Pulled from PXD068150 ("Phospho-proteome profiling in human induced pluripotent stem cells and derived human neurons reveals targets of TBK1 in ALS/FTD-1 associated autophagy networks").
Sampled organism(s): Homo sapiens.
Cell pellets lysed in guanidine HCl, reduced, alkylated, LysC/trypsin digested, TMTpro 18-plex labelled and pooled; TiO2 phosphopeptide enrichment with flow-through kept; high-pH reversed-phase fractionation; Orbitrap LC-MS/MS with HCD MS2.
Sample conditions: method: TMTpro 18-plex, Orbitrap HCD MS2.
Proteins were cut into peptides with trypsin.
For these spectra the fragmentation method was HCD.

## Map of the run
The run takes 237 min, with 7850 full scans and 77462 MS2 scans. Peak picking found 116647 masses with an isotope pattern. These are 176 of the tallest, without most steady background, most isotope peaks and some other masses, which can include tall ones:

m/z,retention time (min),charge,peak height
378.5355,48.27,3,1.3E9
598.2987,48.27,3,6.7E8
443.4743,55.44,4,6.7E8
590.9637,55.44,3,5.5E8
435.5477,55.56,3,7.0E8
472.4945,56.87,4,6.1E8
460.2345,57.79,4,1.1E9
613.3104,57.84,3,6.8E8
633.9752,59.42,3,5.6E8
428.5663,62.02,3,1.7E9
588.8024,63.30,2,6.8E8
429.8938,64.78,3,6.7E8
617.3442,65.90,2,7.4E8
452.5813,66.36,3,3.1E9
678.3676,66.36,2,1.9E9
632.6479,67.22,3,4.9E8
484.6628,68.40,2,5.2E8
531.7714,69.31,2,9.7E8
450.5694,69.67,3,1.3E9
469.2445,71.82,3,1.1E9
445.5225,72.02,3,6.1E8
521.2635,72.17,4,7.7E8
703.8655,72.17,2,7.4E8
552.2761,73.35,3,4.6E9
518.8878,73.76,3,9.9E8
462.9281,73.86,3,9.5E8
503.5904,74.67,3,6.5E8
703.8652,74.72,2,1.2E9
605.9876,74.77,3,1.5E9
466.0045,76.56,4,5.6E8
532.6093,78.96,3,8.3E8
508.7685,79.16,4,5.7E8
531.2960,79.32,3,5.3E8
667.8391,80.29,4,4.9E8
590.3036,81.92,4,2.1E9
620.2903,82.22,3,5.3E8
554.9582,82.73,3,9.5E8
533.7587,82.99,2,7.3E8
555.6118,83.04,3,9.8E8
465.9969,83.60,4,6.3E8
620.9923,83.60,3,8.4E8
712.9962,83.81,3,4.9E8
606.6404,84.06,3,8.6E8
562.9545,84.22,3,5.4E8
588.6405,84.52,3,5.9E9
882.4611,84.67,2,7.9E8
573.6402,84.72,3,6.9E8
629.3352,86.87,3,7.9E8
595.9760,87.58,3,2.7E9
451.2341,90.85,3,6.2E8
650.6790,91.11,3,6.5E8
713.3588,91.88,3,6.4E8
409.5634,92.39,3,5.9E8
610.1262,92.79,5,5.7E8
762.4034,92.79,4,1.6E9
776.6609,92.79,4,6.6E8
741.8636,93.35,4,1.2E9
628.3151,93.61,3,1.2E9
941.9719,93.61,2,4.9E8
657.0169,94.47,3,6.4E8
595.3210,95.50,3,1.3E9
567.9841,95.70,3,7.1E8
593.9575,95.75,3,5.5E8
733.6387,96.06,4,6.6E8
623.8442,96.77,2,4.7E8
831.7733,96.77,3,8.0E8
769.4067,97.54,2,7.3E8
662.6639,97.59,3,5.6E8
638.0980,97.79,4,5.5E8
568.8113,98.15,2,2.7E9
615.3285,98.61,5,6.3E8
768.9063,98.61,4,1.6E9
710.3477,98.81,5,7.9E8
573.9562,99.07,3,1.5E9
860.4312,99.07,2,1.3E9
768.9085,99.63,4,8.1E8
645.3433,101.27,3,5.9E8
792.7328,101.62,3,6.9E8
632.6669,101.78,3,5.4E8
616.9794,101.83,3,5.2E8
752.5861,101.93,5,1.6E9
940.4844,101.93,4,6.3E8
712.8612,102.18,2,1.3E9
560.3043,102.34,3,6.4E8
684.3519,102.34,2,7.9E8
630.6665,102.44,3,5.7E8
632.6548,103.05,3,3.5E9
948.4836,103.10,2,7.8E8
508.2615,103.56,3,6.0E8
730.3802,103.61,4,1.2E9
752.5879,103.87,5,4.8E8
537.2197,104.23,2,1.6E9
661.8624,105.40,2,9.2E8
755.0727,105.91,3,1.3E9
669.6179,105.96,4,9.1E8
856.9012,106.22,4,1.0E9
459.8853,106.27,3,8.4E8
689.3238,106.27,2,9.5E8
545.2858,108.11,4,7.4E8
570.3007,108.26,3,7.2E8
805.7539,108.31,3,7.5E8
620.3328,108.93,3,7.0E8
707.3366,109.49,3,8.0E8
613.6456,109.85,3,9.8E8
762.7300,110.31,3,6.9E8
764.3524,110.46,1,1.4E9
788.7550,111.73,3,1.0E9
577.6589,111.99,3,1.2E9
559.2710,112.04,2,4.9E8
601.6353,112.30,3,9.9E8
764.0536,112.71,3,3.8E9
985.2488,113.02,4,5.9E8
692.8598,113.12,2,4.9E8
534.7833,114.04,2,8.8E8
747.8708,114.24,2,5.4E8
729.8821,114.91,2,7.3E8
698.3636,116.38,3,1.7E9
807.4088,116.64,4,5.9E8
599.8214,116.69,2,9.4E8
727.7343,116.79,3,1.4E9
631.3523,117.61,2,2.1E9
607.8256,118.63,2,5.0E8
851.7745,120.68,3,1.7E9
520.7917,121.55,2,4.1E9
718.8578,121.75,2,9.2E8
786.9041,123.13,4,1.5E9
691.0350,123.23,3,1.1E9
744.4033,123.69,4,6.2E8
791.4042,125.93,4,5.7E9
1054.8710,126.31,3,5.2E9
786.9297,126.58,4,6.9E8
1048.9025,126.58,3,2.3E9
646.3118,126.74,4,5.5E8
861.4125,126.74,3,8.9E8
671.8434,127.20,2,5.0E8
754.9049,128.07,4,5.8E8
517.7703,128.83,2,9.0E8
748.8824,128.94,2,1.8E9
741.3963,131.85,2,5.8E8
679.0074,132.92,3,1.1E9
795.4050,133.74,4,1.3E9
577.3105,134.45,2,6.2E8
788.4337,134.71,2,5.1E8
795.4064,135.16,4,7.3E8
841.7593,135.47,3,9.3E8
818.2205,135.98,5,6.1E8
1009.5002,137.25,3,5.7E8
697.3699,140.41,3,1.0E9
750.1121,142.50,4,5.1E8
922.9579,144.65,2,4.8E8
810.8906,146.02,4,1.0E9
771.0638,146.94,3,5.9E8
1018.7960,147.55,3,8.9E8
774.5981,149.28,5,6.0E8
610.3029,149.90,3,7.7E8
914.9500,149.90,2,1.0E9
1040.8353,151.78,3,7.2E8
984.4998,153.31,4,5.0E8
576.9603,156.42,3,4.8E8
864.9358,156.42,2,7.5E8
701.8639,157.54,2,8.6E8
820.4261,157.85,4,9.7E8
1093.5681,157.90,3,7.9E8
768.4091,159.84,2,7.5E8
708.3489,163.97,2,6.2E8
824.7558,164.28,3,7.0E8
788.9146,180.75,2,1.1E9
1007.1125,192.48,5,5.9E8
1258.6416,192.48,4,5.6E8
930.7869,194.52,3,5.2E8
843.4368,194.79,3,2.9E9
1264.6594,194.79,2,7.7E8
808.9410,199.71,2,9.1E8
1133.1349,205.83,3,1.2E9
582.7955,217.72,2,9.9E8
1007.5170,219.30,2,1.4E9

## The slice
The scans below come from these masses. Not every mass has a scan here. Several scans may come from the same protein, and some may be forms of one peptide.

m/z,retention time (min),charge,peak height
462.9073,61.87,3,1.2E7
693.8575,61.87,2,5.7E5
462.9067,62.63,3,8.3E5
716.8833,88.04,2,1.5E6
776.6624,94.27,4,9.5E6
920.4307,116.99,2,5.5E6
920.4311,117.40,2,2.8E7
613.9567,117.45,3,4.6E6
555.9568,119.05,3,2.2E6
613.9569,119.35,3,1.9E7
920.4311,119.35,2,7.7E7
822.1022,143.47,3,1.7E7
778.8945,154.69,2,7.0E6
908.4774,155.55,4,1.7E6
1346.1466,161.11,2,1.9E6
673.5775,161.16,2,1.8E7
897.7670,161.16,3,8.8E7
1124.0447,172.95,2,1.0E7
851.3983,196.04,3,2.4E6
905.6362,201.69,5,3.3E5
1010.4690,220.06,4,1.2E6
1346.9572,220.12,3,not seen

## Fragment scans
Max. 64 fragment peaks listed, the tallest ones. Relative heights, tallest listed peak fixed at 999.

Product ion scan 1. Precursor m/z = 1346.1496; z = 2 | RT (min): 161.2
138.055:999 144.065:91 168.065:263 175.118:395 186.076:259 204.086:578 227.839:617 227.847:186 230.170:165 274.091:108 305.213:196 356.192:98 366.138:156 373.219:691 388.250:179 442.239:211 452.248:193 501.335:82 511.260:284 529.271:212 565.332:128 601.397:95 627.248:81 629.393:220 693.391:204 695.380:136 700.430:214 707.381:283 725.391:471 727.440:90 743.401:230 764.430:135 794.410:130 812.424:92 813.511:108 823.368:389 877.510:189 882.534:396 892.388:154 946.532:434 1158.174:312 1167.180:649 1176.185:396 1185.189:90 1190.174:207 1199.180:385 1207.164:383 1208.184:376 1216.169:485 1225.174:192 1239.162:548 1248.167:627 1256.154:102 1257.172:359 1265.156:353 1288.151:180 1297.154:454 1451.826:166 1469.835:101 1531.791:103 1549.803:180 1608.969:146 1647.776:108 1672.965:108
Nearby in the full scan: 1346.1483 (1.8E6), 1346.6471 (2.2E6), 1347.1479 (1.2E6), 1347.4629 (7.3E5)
Best match: [+304.2071]-M[+15.9949]LQALS[+79.9663]PK[+304.2071]QS[+79.9663]PVSS[+79.9663]PTR (0.95)
Protein: Choline-phosphate cytidylyltransferase B (PCYT1B, Q9Y5K3)
Assigned peaks:
m/z 175.118: y_1
m/z 305.213: tag ion
m/z 356.192: y_3-NH3
m/z 373.219: y_3
m/z 442.239: y_4-H3PO4
m/z 452.248: b_1
m/z 501.335: b_2-CH4SO
m/z 529.271: y_5-H3PO4
m/z 565.332: b_2
m/z 627.248: y_5
m/z 629.393: b_3-CH4SO
m/z 693.391: b_3
m/z 700.430: b_4-CH4SO
m/z 725.391: y_7-H3PO4
m/z 764.430: b_4
m/z 813.511: b_5-CH4SO
m/z 823.368: y_7
m/z 877.510: b_5
m/z 892.388: y_8-H3PO4
m/z 946.532: b_6-H3PO4
m/z 1297.154: prec-H3PO4²⁺
m/z 1549.803: y_11-H3PO4
m/z 1647.776: y_11

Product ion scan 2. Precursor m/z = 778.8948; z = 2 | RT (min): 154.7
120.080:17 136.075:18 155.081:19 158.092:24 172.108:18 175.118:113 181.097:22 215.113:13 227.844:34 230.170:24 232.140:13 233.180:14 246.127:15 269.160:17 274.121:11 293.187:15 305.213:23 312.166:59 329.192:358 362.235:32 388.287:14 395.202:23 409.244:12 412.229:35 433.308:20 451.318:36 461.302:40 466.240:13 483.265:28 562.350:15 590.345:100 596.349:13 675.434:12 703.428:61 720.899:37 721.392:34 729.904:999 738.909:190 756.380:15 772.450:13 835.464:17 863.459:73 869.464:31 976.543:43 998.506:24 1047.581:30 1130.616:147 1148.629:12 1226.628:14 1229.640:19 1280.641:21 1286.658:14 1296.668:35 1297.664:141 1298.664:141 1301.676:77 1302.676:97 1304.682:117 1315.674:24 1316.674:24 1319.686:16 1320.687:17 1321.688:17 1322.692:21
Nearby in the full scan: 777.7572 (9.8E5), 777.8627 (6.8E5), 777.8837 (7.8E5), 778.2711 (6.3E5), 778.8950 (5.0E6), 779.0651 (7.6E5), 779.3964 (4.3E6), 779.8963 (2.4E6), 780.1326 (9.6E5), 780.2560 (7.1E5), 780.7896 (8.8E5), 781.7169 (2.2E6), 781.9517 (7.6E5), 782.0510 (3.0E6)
Best match: [+304.2071]-GVEIC[+57.0215]IAT[+79.9663]PGR (0.99)
Protein: Probable ATP-dependent RNA helicase DDX17 (DDX17, Q92841) (or a close relative)
Assigned peaks:
m/z 155.081: int(PG)
m/z 158.092: y_1-NH3
m/z 175.118: y_1
m/z 215.113: y_2-NH3
m/z 232.140: y_2
m/z 246.127: int(IC[+57.0215]-CO)
m/z 274.121: int(IC[+57.0215])
m/z 305.213: tag ion
m/z 312.166: y_3-NH3
m/z 329.192: y_3
m/z 362.235: b_1
m/z 412.229: y_4-H3PO4
m/z 433.308: a_2
m/z 461.302: b_2
m/z 483.265: y_5-H3PO4
m/z 562.350: a_3
m/z 590.345: b_3
m/z 596.349: y_6-H3PO4
m/z 675.434: a_4
m/z 703.428: b_4
m/z 729.904: prec-H3PO4²⁺
m/z 756.380: y_7-H3PO4
m/z 835.464: a_5
m/z 863.459: b_5
m/z 869.464: y_8-H3PO4
m/z 976.543: b_6
m/z 998.506: y_9-H3PO4
m/z 1047.581: b_7
m/z 1130.616: b_8-H3PO4

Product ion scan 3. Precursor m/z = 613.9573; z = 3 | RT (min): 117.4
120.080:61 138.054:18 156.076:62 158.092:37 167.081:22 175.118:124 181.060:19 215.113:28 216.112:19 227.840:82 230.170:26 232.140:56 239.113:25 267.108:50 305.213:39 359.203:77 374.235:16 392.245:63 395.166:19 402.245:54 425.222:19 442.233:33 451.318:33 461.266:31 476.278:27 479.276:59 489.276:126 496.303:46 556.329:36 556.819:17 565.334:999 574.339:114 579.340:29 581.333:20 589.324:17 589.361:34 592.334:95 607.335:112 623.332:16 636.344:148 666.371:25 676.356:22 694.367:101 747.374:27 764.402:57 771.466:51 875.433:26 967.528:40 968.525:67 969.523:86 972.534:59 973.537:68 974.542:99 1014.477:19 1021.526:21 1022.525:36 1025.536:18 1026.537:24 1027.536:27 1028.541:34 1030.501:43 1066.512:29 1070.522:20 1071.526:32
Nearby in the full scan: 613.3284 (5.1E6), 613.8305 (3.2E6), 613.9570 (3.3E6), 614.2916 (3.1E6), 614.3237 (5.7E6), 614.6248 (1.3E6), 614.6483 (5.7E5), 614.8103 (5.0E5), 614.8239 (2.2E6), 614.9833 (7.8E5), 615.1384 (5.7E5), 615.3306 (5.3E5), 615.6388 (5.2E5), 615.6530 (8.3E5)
Best match: [+304.2071]-SSQSSS[+79.9663]QQFSGIGR (0.50); alternatively [+304.2071]-SSQSS[+79.9663]SQQFSGIGR (0.45); alternatively [+304.2071]-SSQS[+79.9663]SSQQFSGIGR (0.05)
Protein: Probable ATP-dependent RNA helicase DDX17 (DDX17, Q92841)
Assigned peaks, taking the likeliest candidate:
m/z 120.080: Imm-F
m/z 158.092: y_1-NH3
m/z 175.118: y_1
m/z 215.113: y_2-NH3
m/z 232.140: y_2
m/z 305.213: tag ion
m/z 392.245: b_1
m/z 402.245: y_4
m/z 461.266: b_2-H2O
m/z 479.276: b_2
m/z 489.276: y_5
m/z 579.340: a_3
m/z 589.324: b_3-H2O
m/z 607.335: b_3
m/z 636.344: y_6
m/z 666.371: a_4
m/z 676.356: b_4-H2O
m/z 694.367: b_4
m/z 747.374: y_7-NH3
m/z 764.402: y_7
m/z 875.433: y_8-NH3

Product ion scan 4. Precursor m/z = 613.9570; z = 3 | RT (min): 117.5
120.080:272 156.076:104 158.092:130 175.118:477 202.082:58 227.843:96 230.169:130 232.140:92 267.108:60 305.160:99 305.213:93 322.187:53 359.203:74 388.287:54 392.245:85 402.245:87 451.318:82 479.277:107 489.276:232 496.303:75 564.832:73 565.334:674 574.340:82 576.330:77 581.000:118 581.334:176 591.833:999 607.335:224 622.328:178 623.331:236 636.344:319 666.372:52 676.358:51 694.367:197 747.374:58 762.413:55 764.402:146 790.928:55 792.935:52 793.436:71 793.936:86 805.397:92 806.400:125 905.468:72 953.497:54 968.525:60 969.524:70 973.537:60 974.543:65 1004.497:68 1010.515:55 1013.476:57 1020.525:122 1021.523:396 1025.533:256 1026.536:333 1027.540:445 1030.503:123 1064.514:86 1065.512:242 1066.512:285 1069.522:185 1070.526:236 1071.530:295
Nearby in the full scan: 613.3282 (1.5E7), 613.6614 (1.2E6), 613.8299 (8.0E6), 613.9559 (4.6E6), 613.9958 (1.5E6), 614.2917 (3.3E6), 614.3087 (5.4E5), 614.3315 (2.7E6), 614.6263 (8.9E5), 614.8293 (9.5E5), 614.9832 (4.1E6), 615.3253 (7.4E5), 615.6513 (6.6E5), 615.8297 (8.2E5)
Best match: [+304.2071]-SSQSSS[+79.9663]QQFSGIGR (0.50); alternatively [+304.2071]-SSQSS[+79.9663]SQQFSGIGR (0.40); alternatively [+304.2071]-SSQS[+79.9663]SSQQFSGIGR (0.05)
Protein: Probable ATP-dependent RNA helicase DDX17 (DDX17, Q92841)
Assigned peaks, taking the likeliest candidate:
m/z 120.080: Imm-F
m/z 158.092: y_1-NH3
m/z 175.118: y_1
m/z 232.140: y_2
m/z 305.213: tag ion
m/z 392.245: b_1
m/z 402.245: y_4
m/z 479.277: b_2
m/z 489.276: y_5
m/z 607.335: b_3
m/z 636.344: y_6
m/z 666.372: a_4
m/z 676.358: b_4-H2O
m/z 694.367: b_4
m/z 747.374: y_7-NH3
m/z 764.402: y_7

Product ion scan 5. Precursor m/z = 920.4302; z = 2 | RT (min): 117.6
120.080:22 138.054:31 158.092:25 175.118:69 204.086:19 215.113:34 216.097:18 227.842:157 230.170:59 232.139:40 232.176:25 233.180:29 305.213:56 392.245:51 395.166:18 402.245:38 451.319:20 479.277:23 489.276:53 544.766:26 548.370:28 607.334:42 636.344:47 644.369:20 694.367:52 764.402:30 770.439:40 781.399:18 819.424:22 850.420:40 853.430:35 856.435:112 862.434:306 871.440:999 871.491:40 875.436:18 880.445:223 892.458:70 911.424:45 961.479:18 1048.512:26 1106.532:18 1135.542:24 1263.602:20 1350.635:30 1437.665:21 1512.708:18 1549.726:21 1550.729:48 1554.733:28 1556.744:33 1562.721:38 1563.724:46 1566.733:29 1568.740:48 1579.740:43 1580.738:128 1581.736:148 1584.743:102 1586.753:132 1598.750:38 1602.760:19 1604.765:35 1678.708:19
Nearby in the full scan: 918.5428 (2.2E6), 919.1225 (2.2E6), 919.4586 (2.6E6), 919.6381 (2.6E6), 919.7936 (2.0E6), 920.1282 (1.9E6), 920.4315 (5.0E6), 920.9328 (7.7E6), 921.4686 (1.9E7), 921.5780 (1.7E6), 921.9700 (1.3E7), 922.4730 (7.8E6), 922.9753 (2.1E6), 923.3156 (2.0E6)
Best match: [+304.2071]-SSQSSS[+79.9663]QQFSGIGR (0.98)
Protein: Probable ATP-dependent RNA helicase DDX17 (DDX17, Q92841)
Assigned peaks:
m/z 120.080: Imm-F
m/z 158.092: y_1-NH3
m/z 175.118: y_1
m/z 215.113: y_2-NH3
m/z 216.097: int(SQ)
m/z 232.139: y_2
m/z 305.213: tag ion
m/z 392.245: b_1
m/z 402.245: y_4
m/z 479.277: b_2
m/z 489.276: y_5
m/z 607.334: b_3
m/z 636.344: y_6
m/z 694.367: b_4
m/z 764.402: y_7
m/z 781.399: b_5
m/z 850.420: b_6-H3PO4
m/z 871.440: prec-H3PO4²⁺
m/z 875.436: y_8-NH3
m/z 892.458: y_8
m/z 911.424: prec-H2O²⁺
m/z 961.479: y_9-H3PO4
m/z 1048.512: y_10-H3PO4
m/z 1106.532: b_8-H3PO4
m/z 1135.542: y_11-H3PO4
m/z 1263.602: y_12-H3PO4
m/z 1350.635: y_13-H3PO4

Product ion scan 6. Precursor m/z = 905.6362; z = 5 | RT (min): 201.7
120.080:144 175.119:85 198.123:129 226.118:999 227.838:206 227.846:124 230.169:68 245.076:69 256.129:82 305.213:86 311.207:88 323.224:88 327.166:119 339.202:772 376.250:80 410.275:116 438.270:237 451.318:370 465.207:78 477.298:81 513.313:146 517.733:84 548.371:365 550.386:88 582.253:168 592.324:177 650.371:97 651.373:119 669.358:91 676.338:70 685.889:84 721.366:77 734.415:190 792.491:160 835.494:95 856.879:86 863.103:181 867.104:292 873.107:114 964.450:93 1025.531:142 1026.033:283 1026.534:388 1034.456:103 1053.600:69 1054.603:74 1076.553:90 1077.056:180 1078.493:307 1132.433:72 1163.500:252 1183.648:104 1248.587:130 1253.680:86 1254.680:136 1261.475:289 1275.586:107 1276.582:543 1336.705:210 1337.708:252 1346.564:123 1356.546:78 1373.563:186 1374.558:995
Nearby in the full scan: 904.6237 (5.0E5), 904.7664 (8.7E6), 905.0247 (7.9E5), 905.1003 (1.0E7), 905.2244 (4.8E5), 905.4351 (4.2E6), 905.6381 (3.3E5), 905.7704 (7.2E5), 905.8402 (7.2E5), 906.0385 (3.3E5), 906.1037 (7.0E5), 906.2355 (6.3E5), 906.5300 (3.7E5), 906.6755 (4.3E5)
Best match: [+304.2071]-SVNEDDNPPS[+79.9663]PIGGDM[+15.9949]M[+15.9949]DSLISQLQPPPQQQPFPK[+304.2071] (0.45); alternatively [+304.2071]-SVNEDDNPPSPIGGDM[+15.9949]M[+15.9949]DS[+79.9663]LISQLQPPPQQQPFPK[+304.2071] (0.05); alternatively [+304.2071]-SVNEDDNPPSPIGGDM[+15.9949]M[+15.9949]DSLIS[+79.9663]QLQPPPQQQPFPK[+304.2071] (0.05); alternatively something else (0.45)
Protein: Mediator of RNA polymerase II transcription subunit 14 (MED14, O60244), if the peptide is right
Assigned peaks, taking the likeliest candidate:
m/z 120.080: Imm-F
m/z 305.213: tag ion
m/z 451.318: y_1
m/z 548.371: y_2
m/z 685.889: y_9²⁺
m/z 734.415: y_10²⁺
m/z 792.491: y_4
m/z 964.450: b_6
m/z 1078.493: b_7

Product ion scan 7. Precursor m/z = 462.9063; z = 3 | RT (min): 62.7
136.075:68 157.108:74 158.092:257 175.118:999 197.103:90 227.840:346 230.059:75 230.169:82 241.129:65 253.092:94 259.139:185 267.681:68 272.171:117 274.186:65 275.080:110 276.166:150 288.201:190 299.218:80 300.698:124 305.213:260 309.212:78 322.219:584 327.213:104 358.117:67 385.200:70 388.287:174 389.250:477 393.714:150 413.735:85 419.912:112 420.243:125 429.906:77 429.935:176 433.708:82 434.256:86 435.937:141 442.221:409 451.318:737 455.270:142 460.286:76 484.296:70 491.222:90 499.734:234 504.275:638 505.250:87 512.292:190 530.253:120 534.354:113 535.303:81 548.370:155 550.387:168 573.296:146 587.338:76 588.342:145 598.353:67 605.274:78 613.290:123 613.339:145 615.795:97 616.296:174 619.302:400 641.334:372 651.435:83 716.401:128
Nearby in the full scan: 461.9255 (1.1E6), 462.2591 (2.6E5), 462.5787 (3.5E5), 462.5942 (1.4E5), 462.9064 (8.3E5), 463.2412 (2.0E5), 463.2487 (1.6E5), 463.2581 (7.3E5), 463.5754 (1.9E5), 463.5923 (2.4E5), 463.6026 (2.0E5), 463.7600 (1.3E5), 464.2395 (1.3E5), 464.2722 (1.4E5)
Best match: [+304.2071]-RRC[+47.9847]DDLTR (0.90)
Protein: Probable ATP-dependent RNA helicase DDX17 (DDX17, Q92841)
Assigned peaks:
m/z 157.108: y_1-H2O
m/z 158.092: y_1-NH3
m/z 175.118: y_1
m/z 259.139: y_2-NH3
m/z 276.166: y_2
m/z 300.698: b_2-NH3²⁺
m/z 305.213: tag ion
m/z 309.212: b_2²⁺
m/z 389.250: y_3
m/z 433.708: b_4-NH3²⁺
m/z 442.221: b_4²⁺
m/z 491.222: b_5-NH3²⁺
m/z 499.734: b_5²⁺
m/z 504.275: y_4
m/z 619.302: y_5

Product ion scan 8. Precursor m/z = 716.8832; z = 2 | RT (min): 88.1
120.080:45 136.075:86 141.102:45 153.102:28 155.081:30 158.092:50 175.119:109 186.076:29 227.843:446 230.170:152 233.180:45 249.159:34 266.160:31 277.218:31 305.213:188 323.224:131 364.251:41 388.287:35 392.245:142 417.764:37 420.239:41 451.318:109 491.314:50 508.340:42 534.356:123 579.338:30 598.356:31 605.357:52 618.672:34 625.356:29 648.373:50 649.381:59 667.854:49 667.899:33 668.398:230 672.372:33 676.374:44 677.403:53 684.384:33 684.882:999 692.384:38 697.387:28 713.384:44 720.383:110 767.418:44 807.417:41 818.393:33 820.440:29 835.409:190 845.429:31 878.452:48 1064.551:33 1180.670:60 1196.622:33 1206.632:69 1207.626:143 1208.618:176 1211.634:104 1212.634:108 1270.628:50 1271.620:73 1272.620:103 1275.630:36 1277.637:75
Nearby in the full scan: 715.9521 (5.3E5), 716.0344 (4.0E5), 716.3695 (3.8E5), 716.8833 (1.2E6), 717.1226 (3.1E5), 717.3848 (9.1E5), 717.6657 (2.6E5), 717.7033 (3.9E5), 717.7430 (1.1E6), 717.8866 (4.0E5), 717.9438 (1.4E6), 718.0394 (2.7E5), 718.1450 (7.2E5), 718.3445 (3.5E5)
Best match: [+304.2071]-SVNDDM[+15.9949]K[+304.2071] (0.90)
Protein: Mediator of RNA polymerase II transcription subunit 14 (MED14, O60244)
Assigned peaks:
m/z 305.213: tag ion
m/z 364.251: a_1
m/z 392.245: b_1
m/z 451.318: y_1
m/z 491.314: b_2
m/z 534.356: y_2-CH4SO
m/z 598.356: y_2
m/z 605.357: b_3
m/z 649.381: y_3-CH4SO
m/z 684.882: prec-CH4SO²⁺
m/z 692.384: a_4
m/z 713.384: y_3
m/z 720.383: b_4
m/z 807.417: a_5
m/z 835.409: b_5
m/z 878.452: y_5-CH4SO

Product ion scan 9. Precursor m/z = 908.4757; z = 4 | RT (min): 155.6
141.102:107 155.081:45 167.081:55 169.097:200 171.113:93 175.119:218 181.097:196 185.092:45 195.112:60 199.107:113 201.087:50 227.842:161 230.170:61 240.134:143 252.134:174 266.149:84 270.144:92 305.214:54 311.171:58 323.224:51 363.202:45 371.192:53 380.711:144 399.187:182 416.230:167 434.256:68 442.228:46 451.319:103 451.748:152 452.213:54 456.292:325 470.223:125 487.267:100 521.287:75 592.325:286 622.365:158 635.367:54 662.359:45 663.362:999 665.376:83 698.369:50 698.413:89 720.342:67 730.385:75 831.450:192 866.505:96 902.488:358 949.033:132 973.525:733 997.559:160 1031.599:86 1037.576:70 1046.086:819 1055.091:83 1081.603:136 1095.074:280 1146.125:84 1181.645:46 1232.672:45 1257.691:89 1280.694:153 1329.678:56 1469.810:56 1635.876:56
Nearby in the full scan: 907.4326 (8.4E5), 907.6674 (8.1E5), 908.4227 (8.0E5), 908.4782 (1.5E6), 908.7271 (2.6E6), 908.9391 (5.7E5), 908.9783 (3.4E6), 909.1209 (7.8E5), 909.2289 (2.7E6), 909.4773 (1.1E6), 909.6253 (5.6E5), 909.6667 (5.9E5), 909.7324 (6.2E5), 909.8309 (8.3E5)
Best match: [+304.2071]-ESAAPAAAPTAEAPPPSVVTRPEPQALPS[+79.9663]PAIR (0.99)
Protein: Probable ATP-dependent RNA helicase DDX17 (DDX17, Q92841)
Assigned peaks:
m/z 141.102: int(AP-CO)
m/z 167.081: int(PS-H2O)
m/z 169.097: int(AP)
m/z 171.113: int(PT-CO)
m/z 175.119: y_1
m/z 181.097: int(PT-H2O)
m/z 185.092: int(PS)
m/z 195.112: int(PP)
m/z 199.107: int(PT)
m/z 201.087: int(AE)
m/z 240.134: int(AAP)
m/z 252.134: int(APT-H2O)
m/z 266.149: int(APP)
m/z 270.144: int(APT)
m/z 305.214: tag ion
m/z 311.171: int(AAPA)
m/z 363.202: int(APPP)
m/z 399.187: int(PTAE)
m/z 434.256: b_1
m/z 452.213: int(PEPQ)
m/z 456.292: y_4
m/z 470.223: int(PTAEA)
m/z 521.287: b_2
m/z 592.325: b_3
m/z 622.365: y_6-H3PO4
m/z 635.367: a_4
m/z 663.362: b_4
m/z 720.342: y_6
m/z 730.385: y_20³⁺
m/z 831.450: b_6
m/z 902.488: b_7
m/z 949.033: y_18-H3PO4²⁺
m/z 973.525: b_8
m/z 997.559: y_19-H3PO4²⁺
m/z 1031.599: y_10-H3PO4
m/z 1046.086: y_20-H3PO4²⁺
m/z 1081.603: y_21-H3PO4²⁺
m/z 1095.074: y_20²⁺
m/z 1146.125: y_22-H3PO4²⁺
m/z 1181.645: y_23-H3PO4²⁺
m/z 1257.691: y_12-H3PO4
m/z 1280.694: y_25-H3PO4²⁺
m/z 1329.678: y_25²⁺

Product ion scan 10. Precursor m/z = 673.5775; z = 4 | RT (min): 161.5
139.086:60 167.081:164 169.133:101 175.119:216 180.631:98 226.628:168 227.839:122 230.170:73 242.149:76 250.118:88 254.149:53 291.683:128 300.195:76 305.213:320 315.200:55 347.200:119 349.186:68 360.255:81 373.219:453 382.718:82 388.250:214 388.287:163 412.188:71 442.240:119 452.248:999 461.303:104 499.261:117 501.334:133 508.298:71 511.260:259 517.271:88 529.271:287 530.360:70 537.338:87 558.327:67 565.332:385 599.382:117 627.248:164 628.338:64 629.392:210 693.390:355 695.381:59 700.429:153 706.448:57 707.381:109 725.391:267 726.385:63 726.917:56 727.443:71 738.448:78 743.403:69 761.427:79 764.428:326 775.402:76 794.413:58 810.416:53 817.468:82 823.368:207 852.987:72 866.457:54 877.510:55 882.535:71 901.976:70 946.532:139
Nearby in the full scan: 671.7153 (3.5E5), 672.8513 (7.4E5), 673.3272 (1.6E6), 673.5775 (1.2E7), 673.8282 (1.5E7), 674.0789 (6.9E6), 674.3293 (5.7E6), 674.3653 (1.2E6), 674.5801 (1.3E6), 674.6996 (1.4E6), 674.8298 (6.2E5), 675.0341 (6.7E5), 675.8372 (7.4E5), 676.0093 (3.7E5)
Same neutral mass as scan 1, at another charge and at about the same time. The peaks in common include scan 1's b_2, b_3, b_4, b_5, y_1, y_3, y_5 and y_7.
Best match: [+304.2071]-M[+15.9949]LQALS[+79.9663]PK[+304.2071]QS[+79.9663]PVSS[+79.9663]PTR (0.95)
Protein: Choline-phosphate cytidylyltransferase B (PCYT1B, Q9Y5K3)
Assigned peaks:
m/z 175.119: y_1
m/z 242.149: int(LQ)
m/z 305.213: tag ion
m/z 373.219: y_3
m/z 412.188: y_7²⁺
m/z 442.240: y_4-H3PO4
m/z 452.248: b_1
m/z 501.334: b_2-CH4SO
m/z 529.271: y_5-H3PO4
m/z 530.360: int(PK[+304.2071])
m/z 537.338: a_2
m/z 565.332: b_2
m/z 627.248: y_5
m/z 628.338: y_6-H3PO4
m/z 629.392: b_3-CH4SO
m/z 693.390: b_3
m/z 700.429: b_4-CH4SO
m/z 725.391: y_7-H3PO4
m/z 738.448: b_8-H3PO4²⁺
m/z 764.428: b_4
m/z 775.402: y_11-H3PO4²⁺
m/z 823.368: y_7
m/z 877.510: b_5
m/z 946.532: b_6-H3PO4

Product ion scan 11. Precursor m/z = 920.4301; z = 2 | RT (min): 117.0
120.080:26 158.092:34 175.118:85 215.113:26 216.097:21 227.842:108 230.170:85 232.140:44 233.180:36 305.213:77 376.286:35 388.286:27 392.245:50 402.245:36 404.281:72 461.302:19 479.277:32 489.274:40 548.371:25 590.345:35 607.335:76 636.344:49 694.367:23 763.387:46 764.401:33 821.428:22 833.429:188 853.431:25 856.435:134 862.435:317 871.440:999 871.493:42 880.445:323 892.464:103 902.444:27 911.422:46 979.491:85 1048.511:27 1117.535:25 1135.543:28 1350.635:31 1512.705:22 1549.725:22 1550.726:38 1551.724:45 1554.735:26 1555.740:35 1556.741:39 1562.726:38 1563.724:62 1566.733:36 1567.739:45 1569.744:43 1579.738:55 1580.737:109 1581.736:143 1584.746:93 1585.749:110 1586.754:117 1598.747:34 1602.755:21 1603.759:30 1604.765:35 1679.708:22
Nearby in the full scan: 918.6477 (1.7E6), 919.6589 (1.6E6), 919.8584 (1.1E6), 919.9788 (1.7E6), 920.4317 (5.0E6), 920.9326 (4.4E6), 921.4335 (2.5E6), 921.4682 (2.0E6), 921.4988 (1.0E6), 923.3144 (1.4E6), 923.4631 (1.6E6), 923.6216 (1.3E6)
The same precursor as scan 5. A modification may sit on another residue here, which would move the fragments between the two sites. Shared peaks include scan 5's b_4, y_1, y_2, y_4, y_5, y_6, y_7 and y_8.
Best match: [+304.2071]-SSQSS[+79.9663]SQQFSGIGR (0.95)
Protein: Probable ATP-dependent RNA helicase DDX17 (DDX17, Q92841)
Assigned peaks:
m/z 120.080: Imm-F
m/z 158.092: y_1-NH3
m/z 175.118: y_1
m/z 215.113: y_2-NH3
m/z 216.097: int(SQ)
m/z 232.140: y_2
m/z 305.213: tag ion
m/z 392.245: b_1
m/z 402.245: y_4
m/z 479.277: b_2
m/z 489.274: y_5
m/z 607.335: b_3
m/z 636.344: y_6
m/z 694.367: b_4
m/z 763.387: b_5-H3PO4
m/z 764.401: y_7
m/z 871.440: prec-H3PO4²⁺
m/z 892.464: y_8
m/z 911.422: prec-H2O²⁺
m/z 979.491: y_9
m/z 1048.511: y_10-H3PO4
m/z 1135.543: y_11-H3PO4
m/z 1350.635: y_13-H3PO4

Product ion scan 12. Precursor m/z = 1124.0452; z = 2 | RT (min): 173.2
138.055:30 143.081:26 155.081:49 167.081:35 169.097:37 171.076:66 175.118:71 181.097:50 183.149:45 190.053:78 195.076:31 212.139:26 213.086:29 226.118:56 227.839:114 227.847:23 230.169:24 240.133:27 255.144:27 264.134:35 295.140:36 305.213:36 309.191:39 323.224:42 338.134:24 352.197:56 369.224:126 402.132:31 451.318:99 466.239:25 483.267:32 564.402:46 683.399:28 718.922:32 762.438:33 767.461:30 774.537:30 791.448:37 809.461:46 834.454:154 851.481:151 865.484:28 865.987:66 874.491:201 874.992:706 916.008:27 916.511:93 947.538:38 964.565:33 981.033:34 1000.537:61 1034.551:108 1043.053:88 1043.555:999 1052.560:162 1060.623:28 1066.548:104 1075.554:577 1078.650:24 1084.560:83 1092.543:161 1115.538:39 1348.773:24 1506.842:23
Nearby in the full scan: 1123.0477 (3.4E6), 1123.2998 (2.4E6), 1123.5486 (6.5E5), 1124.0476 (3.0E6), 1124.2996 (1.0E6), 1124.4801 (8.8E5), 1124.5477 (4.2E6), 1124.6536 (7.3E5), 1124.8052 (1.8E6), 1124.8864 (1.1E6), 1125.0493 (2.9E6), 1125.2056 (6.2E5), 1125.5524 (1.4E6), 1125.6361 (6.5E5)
Best match: [+42.0106]-M[+15.9949]ET[+79.9663]PGASASSLLLPAASRPPR (0.50); alternatively [+42.0106]-M[+15.9949]ETPGASAS[+79.9663]SLLLPAASRPPR (0.15); alternatively [+42.0106]-M[+15.9949]ETPGAS[+79.9663]ASSLLLPAASRPPR (0.10); alternatively [+42.0106]-M[+15.9949]ETPGASASS[+79.9663]LLLPAASRPPR (0.10)
Protein: Splicing factor ESS-2 homolog (ESS2, Q96DF8)
Assigned peaks, taking the likeliest candidate:
m/z 175.118: y_1
m/z 190.053: b_1
m/z 226.118: int(PGA)
m/z 240.133: int(PAA)
m/z 255.144: y_2-NH3
m/z 352.197: y_3-NH3
m/z 369.224: y_3
m/z 402.132: b_3-H3PO4
m/z 483.267: int(PAASR)
m/z 683.399: y_6
m/z 834.454: y_8-NH3
m/z 851.481: y_8
m/z 865.484: y_18-H2O²⁺
m/z 865.987: y_18-NH3²⁺
m/z 874.491: y_18²⁺
m/z 916.008: y_19-H3PO4²⁺
m/z 947.538: y_9-NH3
m/z 964.565: y_9
m/z 1060.623: y_10-NH3
m/z 1115.538: prec-NH3²⁺

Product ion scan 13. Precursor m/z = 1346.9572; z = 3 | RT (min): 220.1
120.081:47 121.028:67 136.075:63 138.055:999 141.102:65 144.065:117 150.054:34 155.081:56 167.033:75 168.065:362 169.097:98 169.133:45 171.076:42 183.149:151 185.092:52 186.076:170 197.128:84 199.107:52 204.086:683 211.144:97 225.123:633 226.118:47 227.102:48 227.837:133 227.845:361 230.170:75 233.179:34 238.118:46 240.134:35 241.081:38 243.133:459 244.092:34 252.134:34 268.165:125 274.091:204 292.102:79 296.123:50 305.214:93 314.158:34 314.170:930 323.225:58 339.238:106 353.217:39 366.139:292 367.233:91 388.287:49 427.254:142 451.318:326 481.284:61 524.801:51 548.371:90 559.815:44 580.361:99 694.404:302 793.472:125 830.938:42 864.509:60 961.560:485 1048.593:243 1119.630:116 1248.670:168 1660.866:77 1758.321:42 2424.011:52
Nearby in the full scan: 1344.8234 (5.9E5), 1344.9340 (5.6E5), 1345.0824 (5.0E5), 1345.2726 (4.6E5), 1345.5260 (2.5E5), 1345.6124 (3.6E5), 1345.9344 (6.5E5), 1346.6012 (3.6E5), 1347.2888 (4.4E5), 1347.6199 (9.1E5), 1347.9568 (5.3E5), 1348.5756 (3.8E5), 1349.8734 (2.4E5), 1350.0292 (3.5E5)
Best match: [+42.0106]-SIAIPLGVT[+79.9663]TSDTSYSDM[+15.9949]AAGSDPESVEASPAVNEK[+304.2071] (0.25); alternatively [+42.0106]-SIAIPLGVTTS[+79.9663]DTSYSDM[+15.9949]AAGSDPESVEASPAVNEK[+304.2071] (0.15); alternatively [+42.0106]-SIAIPLGVTTSDTS[+79.9663]YSDM[+15.9949]AAGSDPESVEASPAVNEK[+304.2071] (0.10); alternatively [+42.0106]-SIAIPLGVTT[+79.9663]SDTSYSDM[+15.9949]AAGSDPESVEASPAVNEK[+304.2071] (0.10); alternatively something else (0.40)
Protein: Histone-lysine N-methyltransferase SETD5 (SETD5, Q9C0A6), if the peptide is right
Assigned peaks, taking the likeliest candidate:
m/z 136.075: Imm-Y
m/z 141.102: int(PA-CO)
m/z 169.097: int(PA)
m/z 183.149: int(IP-CO)
m/z 185.092: int(SP)
m/z 199.107: int(PE-CO)
m/z 211.144: int(IP)
m/z 225.123: b_2-H2O
m/z 227.102: int(PE)
m/z 243.133: b_2
m/z 244.092: int(NE)
m/z 268.165: int(PLG)
m/z 305.214: tag ion
m/z 314.170: b_3
m/z 367.233: int(PLGV)
m/z 427.254: b_4
m/z 451.318: y_1
m/z 481.284: y_6²⁺
m/z 524.801: y_7²⁺
m/z 580.361: y_2
m/z 793.472: b_8
m/z 830.938: y_13²⁺
m/z 864.509: y_5
m/z 961.560: y_6
m/z 1048.593: y_7
m/z 1119.630: y_8
m/z 1248.670: y_9
m/z 1660.866: y_13

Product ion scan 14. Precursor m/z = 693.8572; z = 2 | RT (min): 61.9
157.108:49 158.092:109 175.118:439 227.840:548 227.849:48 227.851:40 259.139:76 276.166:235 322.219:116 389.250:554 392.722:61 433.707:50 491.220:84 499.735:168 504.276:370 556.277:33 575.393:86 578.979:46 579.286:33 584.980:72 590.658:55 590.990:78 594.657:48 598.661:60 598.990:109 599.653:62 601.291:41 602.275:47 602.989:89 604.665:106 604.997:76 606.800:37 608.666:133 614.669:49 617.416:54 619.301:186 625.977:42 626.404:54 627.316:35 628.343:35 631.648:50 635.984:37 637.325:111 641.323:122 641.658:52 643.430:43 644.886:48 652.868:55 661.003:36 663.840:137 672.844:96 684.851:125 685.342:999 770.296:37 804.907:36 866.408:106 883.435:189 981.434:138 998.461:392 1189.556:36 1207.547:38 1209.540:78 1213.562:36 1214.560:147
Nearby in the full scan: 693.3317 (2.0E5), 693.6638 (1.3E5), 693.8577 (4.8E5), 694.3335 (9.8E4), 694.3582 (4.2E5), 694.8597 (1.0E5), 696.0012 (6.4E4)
The same neutral mass as scan 7, in a different charge state. Recurring here: scan 7's b_5²⁺, y_1, y_2, y_3, y_4 and y_5.
Best match: [+304.2071]-RRC[+47.9847]DDLTR (0.90)
Protein: Probable ATP-dependent RNA helicase DDX17 (DDX17, Q92841)
Assigned peaks:
m/z 157.108: y_1-H2O
m/z 158.092: y_1-NH3
m/z 175.118: y_1
m/z 259.139: y_2-NH3
m/z 276.166: y_2
m/z 389.250: y_3
m/z 433.707: b_4-NH3²⁺
m/z 491.220: b_5-NH3²⁺
m/z 499.735: b_5²⁺
m/z 504.276: y_4
m/z 556.277: b_6²⁺
m/z 601.291: y_5-H2O
m/z 602.275: y_5-NH3
m/z 606.800: b_7²⁺
m/z 617.416: b_2
m/z 619.301: y_5
m/z 684.851: prec-H2O²⁺
m/z 685.342: prec-NH3²⁺
m/z 770.296: y_6
m/z 866.408: b_4-NH3
m/z 883.435: b_4
m/z 981.434: b_5-NH3
m/z 998.461: b_5

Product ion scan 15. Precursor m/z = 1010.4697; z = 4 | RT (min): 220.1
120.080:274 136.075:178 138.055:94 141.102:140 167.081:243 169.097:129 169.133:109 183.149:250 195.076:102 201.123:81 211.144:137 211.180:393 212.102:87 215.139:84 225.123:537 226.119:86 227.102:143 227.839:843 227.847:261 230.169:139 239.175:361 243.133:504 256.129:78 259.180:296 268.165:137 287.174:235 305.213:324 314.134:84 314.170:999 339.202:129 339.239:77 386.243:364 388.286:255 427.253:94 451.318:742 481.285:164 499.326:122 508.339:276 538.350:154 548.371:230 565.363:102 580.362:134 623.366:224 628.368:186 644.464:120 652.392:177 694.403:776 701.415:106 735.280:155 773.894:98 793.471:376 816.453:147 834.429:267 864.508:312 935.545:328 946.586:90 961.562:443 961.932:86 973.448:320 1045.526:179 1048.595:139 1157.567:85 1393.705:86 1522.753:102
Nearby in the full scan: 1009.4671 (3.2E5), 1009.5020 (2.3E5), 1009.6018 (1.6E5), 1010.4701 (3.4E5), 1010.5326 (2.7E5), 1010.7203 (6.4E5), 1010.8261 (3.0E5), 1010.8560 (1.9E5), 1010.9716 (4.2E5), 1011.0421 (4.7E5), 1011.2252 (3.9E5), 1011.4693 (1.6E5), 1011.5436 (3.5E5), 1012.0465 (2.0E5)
Best match: [+42.0106]-SIAIPLGVT[+79.9663]TSDTSYSDM[+15.9949]AAGSDPESVEASPAVNEK[+304.2071] (0.15); alternatively [+42.0106]-SIAIPLGVTTS[+79.9663]DTSYSDM[+15.9949]AAGSDPESVEASPAVNEK[+304.2071] (0.15); alternatively [+42.0106]-SIAIPLGVTTSDTS[+79.9663]YSDM[+15.9949]AAGSDPESVEASPAVNEK[+304.2071] (0.10); alternatively [+42.0106]-SIAIPLGVTTSDTSYS[+79.9663]DM[+15.9949]AAGSDPESVEASPAVNEK[+304.2071] (0.10); alternatively something else (0.50)
Protein: Histone-lysine N-methyltransferase SETD5 (SETD5, Q9C0A6), if the peptide is right
Assigned peaks, taking the likeliest candidate:
m/z 136.075: Imm-Y
m/z 215.139: a_2
m/z 225.123: b_2-H2O
m/z 243.133: b_2
m/z 256.129: int(ASP)
m/z 268.165: int(PLG)
m/z 305.213: tag ion
m/z 314.134: int(PES)
m/z 314.170: b_3
m/z 427.253: b_4
m/z 451.318: y_1
m/z 481.285: y_6²⁺
m/z 580.362: y_2
m/z 773.894: y_12-NH3²⁺
m/z 864.508: y_5
m/z 961.562: y_6
m/z 1048.595: y_7

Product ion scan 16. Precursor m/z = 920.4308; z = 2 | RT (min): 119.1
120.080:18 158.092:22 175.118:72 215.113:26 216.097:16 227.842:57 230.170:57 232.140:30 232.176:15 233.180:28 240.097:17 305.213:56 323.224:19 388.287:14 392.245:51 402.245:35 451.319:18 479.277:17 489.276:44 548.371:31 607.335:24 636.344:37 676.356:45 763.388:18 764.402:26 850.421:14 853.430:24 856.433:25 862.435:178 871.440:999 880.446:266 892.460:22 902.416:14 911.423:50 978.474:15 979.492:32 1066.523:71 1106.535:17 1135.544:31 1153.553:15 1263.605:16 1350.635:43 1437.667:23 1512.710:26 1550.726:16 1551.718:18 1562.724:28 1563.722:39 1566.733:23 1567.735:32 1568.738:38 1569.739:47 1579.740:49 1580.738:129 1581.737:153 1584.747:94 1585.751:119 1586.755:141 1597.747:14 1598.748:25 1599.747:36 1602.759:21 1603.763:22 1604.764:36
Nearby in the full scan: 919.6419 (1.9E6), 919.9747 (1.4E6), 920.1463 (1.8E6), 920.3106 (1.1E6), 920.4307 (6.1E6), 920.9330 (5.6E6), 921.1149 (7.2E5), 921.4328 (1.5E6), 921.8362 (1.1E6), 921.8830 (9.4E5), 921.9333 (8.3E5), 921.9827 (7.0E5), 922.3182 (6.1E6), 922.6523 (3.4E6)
Same precursor as scan 5, but 2 min later. A modification may sit on another residue here, which would move the fragments between the two sites. Recurring here: scan 5's b_3, y_1, y_2, y_4, y_5, y_6, y_7 and y_8.
Best match: [+304.2071]-SSQS[+79.9663]SSQQFSGIGR (0.98)
Protein: Probable ATP-dependent RNA helicase DDX17 (DDX17, Q92841)
Assigned peaks:
m/z 120.080: Imm-F
m/z 158.092: y_1-NH3
m/z 175.118: y_1
m/z 215.113: y_2-NH3
m/z 216.097: int(SQ)
m/z 232.140: y_2
m/z 305.213: tag ion
m/z 392.245: b_1
m/z 402.245: y_4
m/z 479.277: b_2
m/z 489.276: y_5
m/z 607.335: b_3
m/z 636.344: y_6
m/z 676.356: b_4-H3PO4
m/z 763.388: b_5-H3PO4
m/z 764.402: y_7
m/z 850.421: b_6-H3PO4
m/z 871.440: prec-H3PO4²⁺
m/z 892.460: y_8
m/z 911.423: prec-H2O²⁺
m/z 978.474: b_7-H3PO4
m/z 979.492: y_9
m/z 1066.523: y_10
m/z 1106.535: b_8-H3PO4
m/z 1135.544: y_11-H3PO4
m/z 1263.605: y_12-H3PO4
m/z 1350.635: y_13-H3PO4

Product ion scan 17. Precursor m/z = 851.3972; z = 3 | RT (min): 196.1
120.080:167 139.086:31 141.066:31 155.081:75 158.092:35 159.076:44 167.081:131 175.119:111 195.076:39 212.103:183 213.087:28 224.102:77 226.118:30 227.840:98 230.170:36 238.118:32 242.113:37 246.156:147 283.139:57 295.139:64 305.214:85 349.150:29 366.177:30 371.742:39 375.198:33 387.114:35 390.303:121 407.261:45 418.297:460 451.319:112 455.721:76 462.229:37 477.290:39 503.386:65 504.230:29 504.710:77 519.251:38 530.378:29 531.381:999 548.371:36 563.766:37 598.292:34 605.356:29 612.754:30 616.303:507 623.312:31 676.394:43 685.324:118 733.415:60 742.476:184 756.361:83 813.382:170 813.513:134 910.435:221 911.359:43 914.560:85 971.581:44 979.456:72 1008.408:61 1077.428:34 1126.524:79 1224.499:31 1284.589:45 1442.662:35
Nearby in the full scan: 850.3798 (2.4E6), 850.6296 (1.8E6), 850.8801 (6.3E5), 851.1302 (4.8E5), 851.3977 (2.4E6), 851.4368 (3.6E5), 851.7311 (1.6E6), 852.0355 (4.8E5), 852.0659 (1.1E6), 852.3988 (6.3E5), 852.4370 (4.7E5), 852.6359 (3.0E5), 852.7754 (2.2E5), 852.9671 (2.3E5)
Best match: [+304.2071]-LIPNATGTGTFS[+79.9663]PGAS[+79.9663]PGSEAR (0.98)
Protein: Serine/threonine-protein kinase N1 (PKN1, Q16512)
Assigned peaks:
m/z 120.080: Imm-F
m/z 141.066: int(TG-H2O)
m/z 155.081: int(PG)
m/z 158.092: y_1-NH3
m/z 159.076: int(TG)
m/z 175.119: y_1
m/z 212.103: int(PN)
m/z 224.102: int(PGS-H2O)
m/z 226.118: int(PGA)
m/z 242.113: int(PGS)
m/z 246.156: y_2
m/z 283.139: int(PNA)
m/z 305.214: tag ion
m/z 375.198: y_3
m/z 390.303: a_1
m/z 418.297: b_1
m/z 455.721: y_10-H3PO4²⁺
m/z 462.229: y_4
m/z 503.386: a_2
m/z 504.710: y_10²⁺
m/z 519.251: y_5
m/z 531.381: b_2
m/z 598.292: y_6-H2O
m/z 612.754: y_12-H3PO4²⁺
m/z 616.303: y_6
m/z 685.324: y_7-H3PO4
m/z 742.476: b_4
m/z 756.361: y_8-H3PO4
m/z 813.382: y_9-H3PO4
m/z 813.513: b_5
m/z 910.435: y_10-H3PO4
m/z 911.359: y_9
m/z 914.560: b_6
m/z 971.581: b_7
m/z 1008.408: y_10
m/z 1077.428: y_11-H3PO4
m/z 1224.499: y_12-H3PO4

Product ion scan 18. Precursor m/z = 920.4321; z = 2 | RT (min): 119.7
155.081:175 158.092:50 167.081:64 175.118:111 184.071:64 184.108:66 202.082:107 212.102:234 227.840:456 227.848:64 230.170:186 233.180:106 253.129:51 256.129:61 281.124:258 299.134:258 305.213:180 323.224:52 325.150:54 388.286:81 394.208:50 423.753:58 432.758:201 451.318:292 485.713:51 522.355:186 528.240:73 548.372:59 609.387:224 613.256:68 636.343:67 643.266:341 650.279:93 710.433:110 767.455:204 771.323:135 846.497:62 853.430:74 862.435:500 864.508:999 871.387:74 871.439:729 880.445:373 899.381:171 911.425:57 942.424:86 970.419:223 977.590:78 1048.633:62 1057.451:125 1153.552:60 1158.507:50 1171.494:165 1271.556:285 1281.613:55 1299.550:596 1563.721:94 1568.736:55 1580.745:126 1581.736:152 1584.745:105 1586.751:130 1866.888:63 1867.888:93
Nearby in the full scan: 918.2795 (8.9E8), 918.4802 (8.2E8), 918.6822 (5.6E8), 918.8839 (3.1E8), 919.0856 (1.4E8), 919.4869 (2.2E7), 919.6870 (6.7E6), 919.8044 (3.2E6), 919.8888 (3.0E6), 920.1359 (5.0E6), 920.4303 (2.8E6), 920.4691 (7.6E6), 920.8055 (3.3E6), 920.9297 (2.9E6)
Best match: [+304.2071]-S[+79.9663]SQSSSQQFSGIGR (0.50); alternatively [+304.2071]-SS[+79.9663]QSSSQQFSGIGR (0.40)
Protein: Probable ATP-dependent RNA helicase DDX17 (DDX17, Q92841)
Assigned peaks, taking the likeliest candidate:
m/z 158.092: y_1-NH3
m/z 175.118: y_1
m/z 305.213: tag ion
m/z 636.343: y_6
m/z 871.439: prec-H3PO4²⁺
m/z 911.425: prec-H2O²⁺
m/z 1153.552: y_11
m/z 1281.613: y_12

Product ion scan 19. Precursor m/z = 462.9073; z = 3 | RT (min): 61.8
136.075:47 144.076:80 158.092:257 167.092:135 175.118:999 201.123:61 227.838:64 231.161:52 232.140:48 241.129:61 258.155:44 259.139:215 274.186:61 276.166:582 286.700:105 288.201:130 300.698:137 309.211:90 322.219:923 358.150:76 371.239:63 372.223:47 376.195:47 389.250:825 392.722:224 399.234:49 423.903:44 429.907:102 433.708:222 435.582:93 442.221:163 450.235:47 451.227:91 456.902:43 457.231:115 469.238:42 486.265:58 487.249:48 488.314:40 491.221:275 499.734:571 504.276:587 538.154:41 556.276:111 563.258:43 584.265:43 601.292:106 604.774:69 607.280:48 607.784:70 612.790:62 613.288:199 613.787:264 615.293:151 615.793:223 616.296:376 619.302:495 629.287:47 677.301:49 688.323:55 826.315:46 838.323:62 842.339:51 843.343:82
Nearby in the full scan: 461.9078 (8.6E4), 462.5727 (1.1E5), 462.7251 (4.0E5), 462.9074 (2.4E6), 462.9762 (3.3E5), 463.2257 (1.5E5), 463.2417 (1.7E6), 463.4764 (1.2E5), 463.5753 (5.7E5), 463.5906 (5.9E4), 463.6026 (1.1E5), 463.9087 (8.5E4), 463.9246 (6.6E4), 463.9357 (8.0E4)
The same neutral mass as scan 14, in a different charge state and at about the same time. Shared peaks include that scan's b_5²⁺, b_6²⁺, y_1, y_2, y_3, y_4 and y_5.
Best match: [+304.2071]-RRC[+47.9847]DDLTR (0.90)
Protein: Probable ATP-dependent RNA helicase DDX17 (DDX17, Q92841)
Assigned peaks:
m/z 158.092: y_1-NH3
m/z 175.118: y_1
m/z 231.161: b_1²⁺
m/z 258.155: y_2-H2O
m/z 259.139: y_2-NH3
m/z 276.166: y_2
m/z 300.698: b_2-NH3²⁺
m/z 309.211: b_2²⁺
m/z 371.239: y_3-H2O
m/z 372.223: y_3-NH3
m/z 376.195: b_3-NH3²⁺
m/z 389.250: y_3
m/z 433.708: b_4-NH3²⁺
m/z 442.221: b_4²⁺
m/z 456.902: prec-H2O³⁺
m/z 457.231: prec-NH3³⁺
m/z 486.265: y_4-H2O
m/z 487.249: y_4-NH3
m/z 491.221: b_5-NH3²⁺
m/z 499.734: b_5²⁺
m/z 504.276: y_4
m/z 538.154: int(RC[+47.9847]DD)
m/z 556.276: b_6²⁺
m/z 601.292: y_5-H2O
m/z 619.302: y_5

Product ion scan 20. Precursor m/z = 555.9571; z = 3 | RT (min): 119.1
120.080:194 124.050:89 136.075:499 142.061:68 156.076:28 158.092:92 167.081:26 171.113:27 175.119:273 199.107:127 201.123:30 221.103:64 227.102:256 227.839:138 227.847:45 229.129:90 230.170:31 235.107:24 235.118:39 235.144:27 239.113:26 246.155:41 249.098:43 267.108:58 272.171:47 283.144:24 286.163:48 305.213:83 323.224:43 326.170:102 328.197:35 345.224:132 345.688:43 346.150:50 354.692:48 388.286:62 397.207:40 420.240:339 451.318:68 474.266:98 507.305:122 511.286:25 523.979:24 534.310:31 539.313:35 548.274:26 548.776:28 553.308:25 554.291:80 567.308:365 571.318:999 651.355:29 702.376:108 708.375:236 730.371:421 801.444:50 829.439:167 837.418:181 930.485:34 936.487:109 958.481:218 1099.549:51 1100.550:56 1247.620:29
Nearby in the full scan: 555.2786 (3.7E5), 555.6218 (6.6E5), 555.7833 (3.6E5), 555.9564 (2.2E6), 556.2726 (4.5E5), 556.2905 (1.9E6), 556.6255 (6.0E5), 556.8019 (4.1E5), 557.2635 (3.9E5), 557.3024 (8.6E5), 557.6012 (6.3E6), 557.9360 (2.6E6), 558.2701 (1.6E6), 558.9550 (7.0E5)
Best match: [+304.2071]-N[+0.9840]FYVEHPEVAR (0.99)
Protein: Probable ATP-dependent RNA helicase DDX17 (DDX17, Q92841)
Assigned peaks:
m/z 120.080: Imm-F
m/z 136.075: Imm-Y
m/z 158.092: y_1-NH3
m/z 171.113: int(VA)
m/z 175.119: y_1
m/z 199.107: int(PE-CO)
m/z 227.102: int(PE)
m/z 229.129: y_2-NH3
m/z 235.118: int(HP)
m/z 239.113: int(EH-CO)
m/z 246.155: y_2
m/z 249.098: int(EH-H2O)
m/z 267.108: int(EH)
m/z 286.163: y_5²⁺
m/z 305.213: tag ion
m/z 326.170: int(PEV)
m/z 328.197: y_3-NH3
m/z 345.224: y_3
m/z 345.688: y_6-H2O²⁺
m/z 354.692: y_6²⁺
m/z 397.207: int(PEVA)
m/z 420.240: b_1
m/z 474.266: y_4
m/z 539.313: a_2
m/z 548.274: b_6²⁺
m/z 548.776: b_6²⁺ 13C
m/z 553.308: y_5-H2O
m/z 554.291: y_5-NH3
m/z 567.308: b_2
m/z 571.318: y_5
m/z 702.376: a_3
m/z 708.375: y_6
m/z 730.371: b_3
m/z 801.444: a_4
m/z 829.439: b_4
m/z 837.418: y_7
m/z 930.485: a_5
m/z 936.487: y_8
m/z 958.481: b_5
m/z 1099.549: y_9
m/z 1100.550: y_9 13C

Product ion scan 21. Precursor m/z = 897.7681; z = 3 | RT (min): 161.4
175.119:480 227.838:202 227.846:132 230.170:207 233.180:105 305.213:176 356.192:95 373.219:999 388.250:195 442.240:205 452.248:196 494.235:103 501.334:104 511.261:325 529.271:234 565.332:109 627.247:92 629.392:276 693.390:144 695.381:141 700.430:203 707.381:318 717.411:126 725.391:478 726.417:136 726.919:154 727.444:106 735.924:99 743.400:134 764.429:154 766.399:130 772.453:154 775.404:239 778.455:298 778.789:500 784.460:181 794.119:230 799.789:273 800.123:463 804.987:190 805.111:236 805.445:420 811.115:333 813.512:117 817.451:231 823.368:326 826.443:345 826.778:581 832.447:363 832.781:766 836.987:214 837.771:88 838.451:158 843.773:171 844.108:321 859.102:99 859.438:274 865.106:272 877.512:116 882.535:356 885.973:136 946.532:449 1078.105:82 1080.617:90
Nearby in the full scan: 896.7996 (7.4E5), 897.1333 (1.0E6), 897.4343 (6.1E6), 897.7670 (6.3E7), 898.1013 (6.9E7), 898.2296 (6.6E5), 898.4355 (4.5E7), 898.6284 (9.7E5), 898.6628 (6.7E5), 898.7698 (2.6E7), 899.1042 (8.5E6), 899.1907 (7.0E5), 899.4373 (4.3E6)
The same neutral mass as scan 10, at another charge and at about the same time. Shared peaks include that scan's b_2, b_3, b_4, b_5, y_1, y_3, y_5 and y_7.
Best match: [+304.2071]-M[+15.9949]LQALS[+79.9663]PK[+304.2071]QS[+79.9663]PVSS[+79.9663]PTR (0.95)
Protein: Choline-phosphate cytidylyltransferase B (PCYT1B, Q9Y5K3)
Assigned peaks:
m/z 175.119: y_1
m/z 305.213: tag ion
m/z 356.192: y_3-NH3
m/z 373.219: y_3
m/z 442.240: y_4-H3PO4
m/z 452.248: b_1
m/z 501.334: b_2-CH4SO
m/z 529.271: y_5-H3PO4
m/z 565.332: b_2
m/z 627.247: y_5
m/z 629.392: b_3-CH4SO
m/z 693.390: b_3
m/z 700.430: b_4-CH4SO
m/z 725.391: y_7-H3PO4
m/z 764.429: b_4
m/z 775.404: y_11-H3PO4²⁺
m/z 813.512: b_5-CH4SO
m/z 823.368: y_7
m/z 865.106: prec-H3PO4³⁺
m/z 877.512: b_5
m/z 885.973: b_10-H3PO4²⁺
m/z 946.532: b_6-H3PO4

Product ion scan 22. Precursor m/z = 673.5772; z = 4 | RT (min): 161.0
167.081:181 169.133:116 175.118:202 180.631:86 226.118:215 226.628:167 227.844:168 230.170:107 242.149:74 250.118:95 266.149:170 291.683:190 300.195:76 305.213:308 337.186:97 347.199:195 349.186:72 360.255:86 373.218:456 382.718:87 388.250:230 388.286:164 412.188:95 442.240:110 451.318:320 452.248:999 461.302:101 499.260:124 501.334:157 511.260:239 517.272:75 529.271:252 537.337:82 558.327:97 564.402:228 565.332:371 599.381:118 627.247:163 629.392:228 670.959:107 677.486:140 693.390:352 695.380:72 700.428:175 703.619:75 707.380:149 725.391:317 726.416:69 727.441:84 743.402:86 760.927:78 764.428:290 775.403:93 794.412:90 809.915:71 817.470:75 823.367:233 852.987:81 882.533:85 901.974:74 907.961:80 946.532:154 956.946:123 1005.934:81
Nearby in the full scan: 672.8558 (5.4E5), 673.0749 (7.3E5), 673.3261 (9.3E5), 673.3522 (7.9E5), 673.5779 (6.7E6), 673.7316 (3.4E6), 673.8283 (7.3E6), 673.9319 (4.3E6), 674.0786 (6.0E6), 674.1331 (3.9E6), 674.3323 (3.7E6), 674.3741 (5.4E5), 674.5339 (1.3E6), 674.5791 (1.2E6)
The same precursor as scan 10. Recurring here: scan 10's b_2, b_3, b_4, y_1, y_3, y_5, y_7 and y_7²⁺.
Best match: [+304.2071]-M[+15.9949]LQALS[+79.9663]PK[+304.2071]QS[+79.9663]PVSS[+79.9663]PTR (0.95)
Protein: Choline-phosphate cytidylyltransferase B (PCYT1B, Q9Y5K3)
Assigned peaks:
m/z 175.118: y_1
m/z 305.213: tag ion
m/z 373.218: y_3
m/z 412.188: y_7²⁺
m/z 442.240: y_4-H3PO4
m/z 452.248: b_1
m/z 501.334: b_2-CH4SO
m/z 529.271: y_5-H3PO4
m/z 537.337: a_2
m/z 565.332: b_2
m/z 627.247: y_5
m/z 629.392: b_3-CH4SO
m/z 693.390: b_3
m/z 700.428: b_4-CH4SO
m/z 725.391: y_7-H3PO4
m/z 764.428: b_4
m/z 775.403: y_11-H3PO4²⁺
m/z 823.367: y_7
m/z 946.532: b_6-H3PO4

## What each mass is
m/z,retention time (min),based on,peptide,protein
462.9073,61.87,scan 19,[+304.2071]-RRC[+47.9847]DDLTR,DDX17
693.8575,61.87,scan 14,[+304.2071]-RRC[+47.9847]DDLTR,DDX17
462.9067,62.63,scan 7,[+304.2071]-RRC[+47.9847]DDLTR,DDX17
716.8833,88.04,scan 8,[+304.2071]-SVNDDM[+15.9949]K[+304.2071],MED14
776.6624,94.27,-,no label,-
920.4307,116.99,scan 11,[+304.2071]-SSQSS[+79.9663]SQQFSGIGR,DDX17
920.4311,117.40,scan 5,[+304.2071]-SSQSSS[+79.9663]QQFSGIGR,DDX17
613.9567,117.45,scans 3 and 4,[+304.2071]-SSQSSS[+79.9663]QQFSGIGR (site uncertain),DDX17
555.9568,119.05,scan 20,[+304.2071]-N[+0.9840]FYVEHPEVAR,DDX17
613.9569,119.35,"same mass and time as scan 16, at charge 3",[+304.2071]-SSQS[+79.9663]SSQQFSGIGR,DDX17
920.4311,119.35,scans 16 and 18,[+304.2071]-SSQS[+79.9663]SSQQFSGIGR,DDX17
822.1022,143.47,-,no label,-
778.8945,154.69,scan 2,[+304.2071]-GVEIC[+57.0215]IAT[+79.9663]PGR,DDX17 (or a close relative)
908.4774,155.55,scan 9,[+304.2071]-ESAAPAAAPTAEAPPPSVVTRPEPQALPS[+79.9663]PAIR,DDX17
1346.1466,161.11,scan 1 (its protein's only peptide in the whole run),[+304.2071]-M[+15.9949]LQALS[+79.9663]PK[+304.2071]QS[+79.9663]PVSS[+79.9663]PTR,PCYT1B (rests on one peptide)
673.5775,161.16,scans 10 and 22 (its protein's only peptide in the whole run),[+304.2071]-M[+15.9949]LQALS[+79.9663]PK[+304.2071]QS[+79.9663]PVSS[+79.9663]PTR,PCYT1B (rests on one peptide)
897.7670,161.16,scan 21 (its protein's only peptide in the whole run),[+304.2071]-M[+15.9949]LQALS[+79.9663]PK[+304.2071]QS[+79.9663]PVSS[+79.9663]PTR,PCYT1B (rests on one peptide)
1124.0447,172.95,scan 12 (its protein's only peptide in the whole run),[+42.0106]-M[+15.9949]ET[+79.9663]PGASASSLLLPAASRPPR (site uncertain),ESS2 (rests on one peptide)
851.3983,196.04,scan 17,[+304.2071]-LIPNATGTGTFS[+79.9663]PGAS[+79.9663]PGSEAR,PKN1
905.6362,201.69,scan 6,[+304.2071]-SVNEDDNPPS[+79.9663]PIGGDM[+15.9949]M[+15.9949]DSLISQLQPPPQQQPFPK[+304.2071] (only a guess),"MED14, if the peptide is right"
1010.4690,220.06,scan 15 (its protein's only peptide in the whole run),[+42.0106]-SIAIPLGVT[+79.9663]TSDTSYSDM[+15.9949]AAGSDPESVEASPAVNEK[+304.2071] (only a guess),"SETD5, if the peptide is right (rests on one peptide)"
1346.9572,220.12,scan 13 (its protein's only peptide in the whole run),[+42.0106]-SIAIPLGVT[+79.9663]TSDTSYSDM[+15.9949]AAGSDPESVEASPAVNEK[+304.2071] (only a guess),"SETD5, if the peptide is right (rests on one peptide)"

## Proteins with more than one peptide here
- Scans 2, 3, 4, 5, 7, 9, 11, 14, 16, 18, 19 and 20: 5 peptides of Probable ATP-dependent RNA helicase DDX17 (DDX17, Q92841). These scans cover residues 36-68, 133-143, 294-304, 429-436 and 671-684 of its 729 residues. 1 of the peptides could also come from a close relative.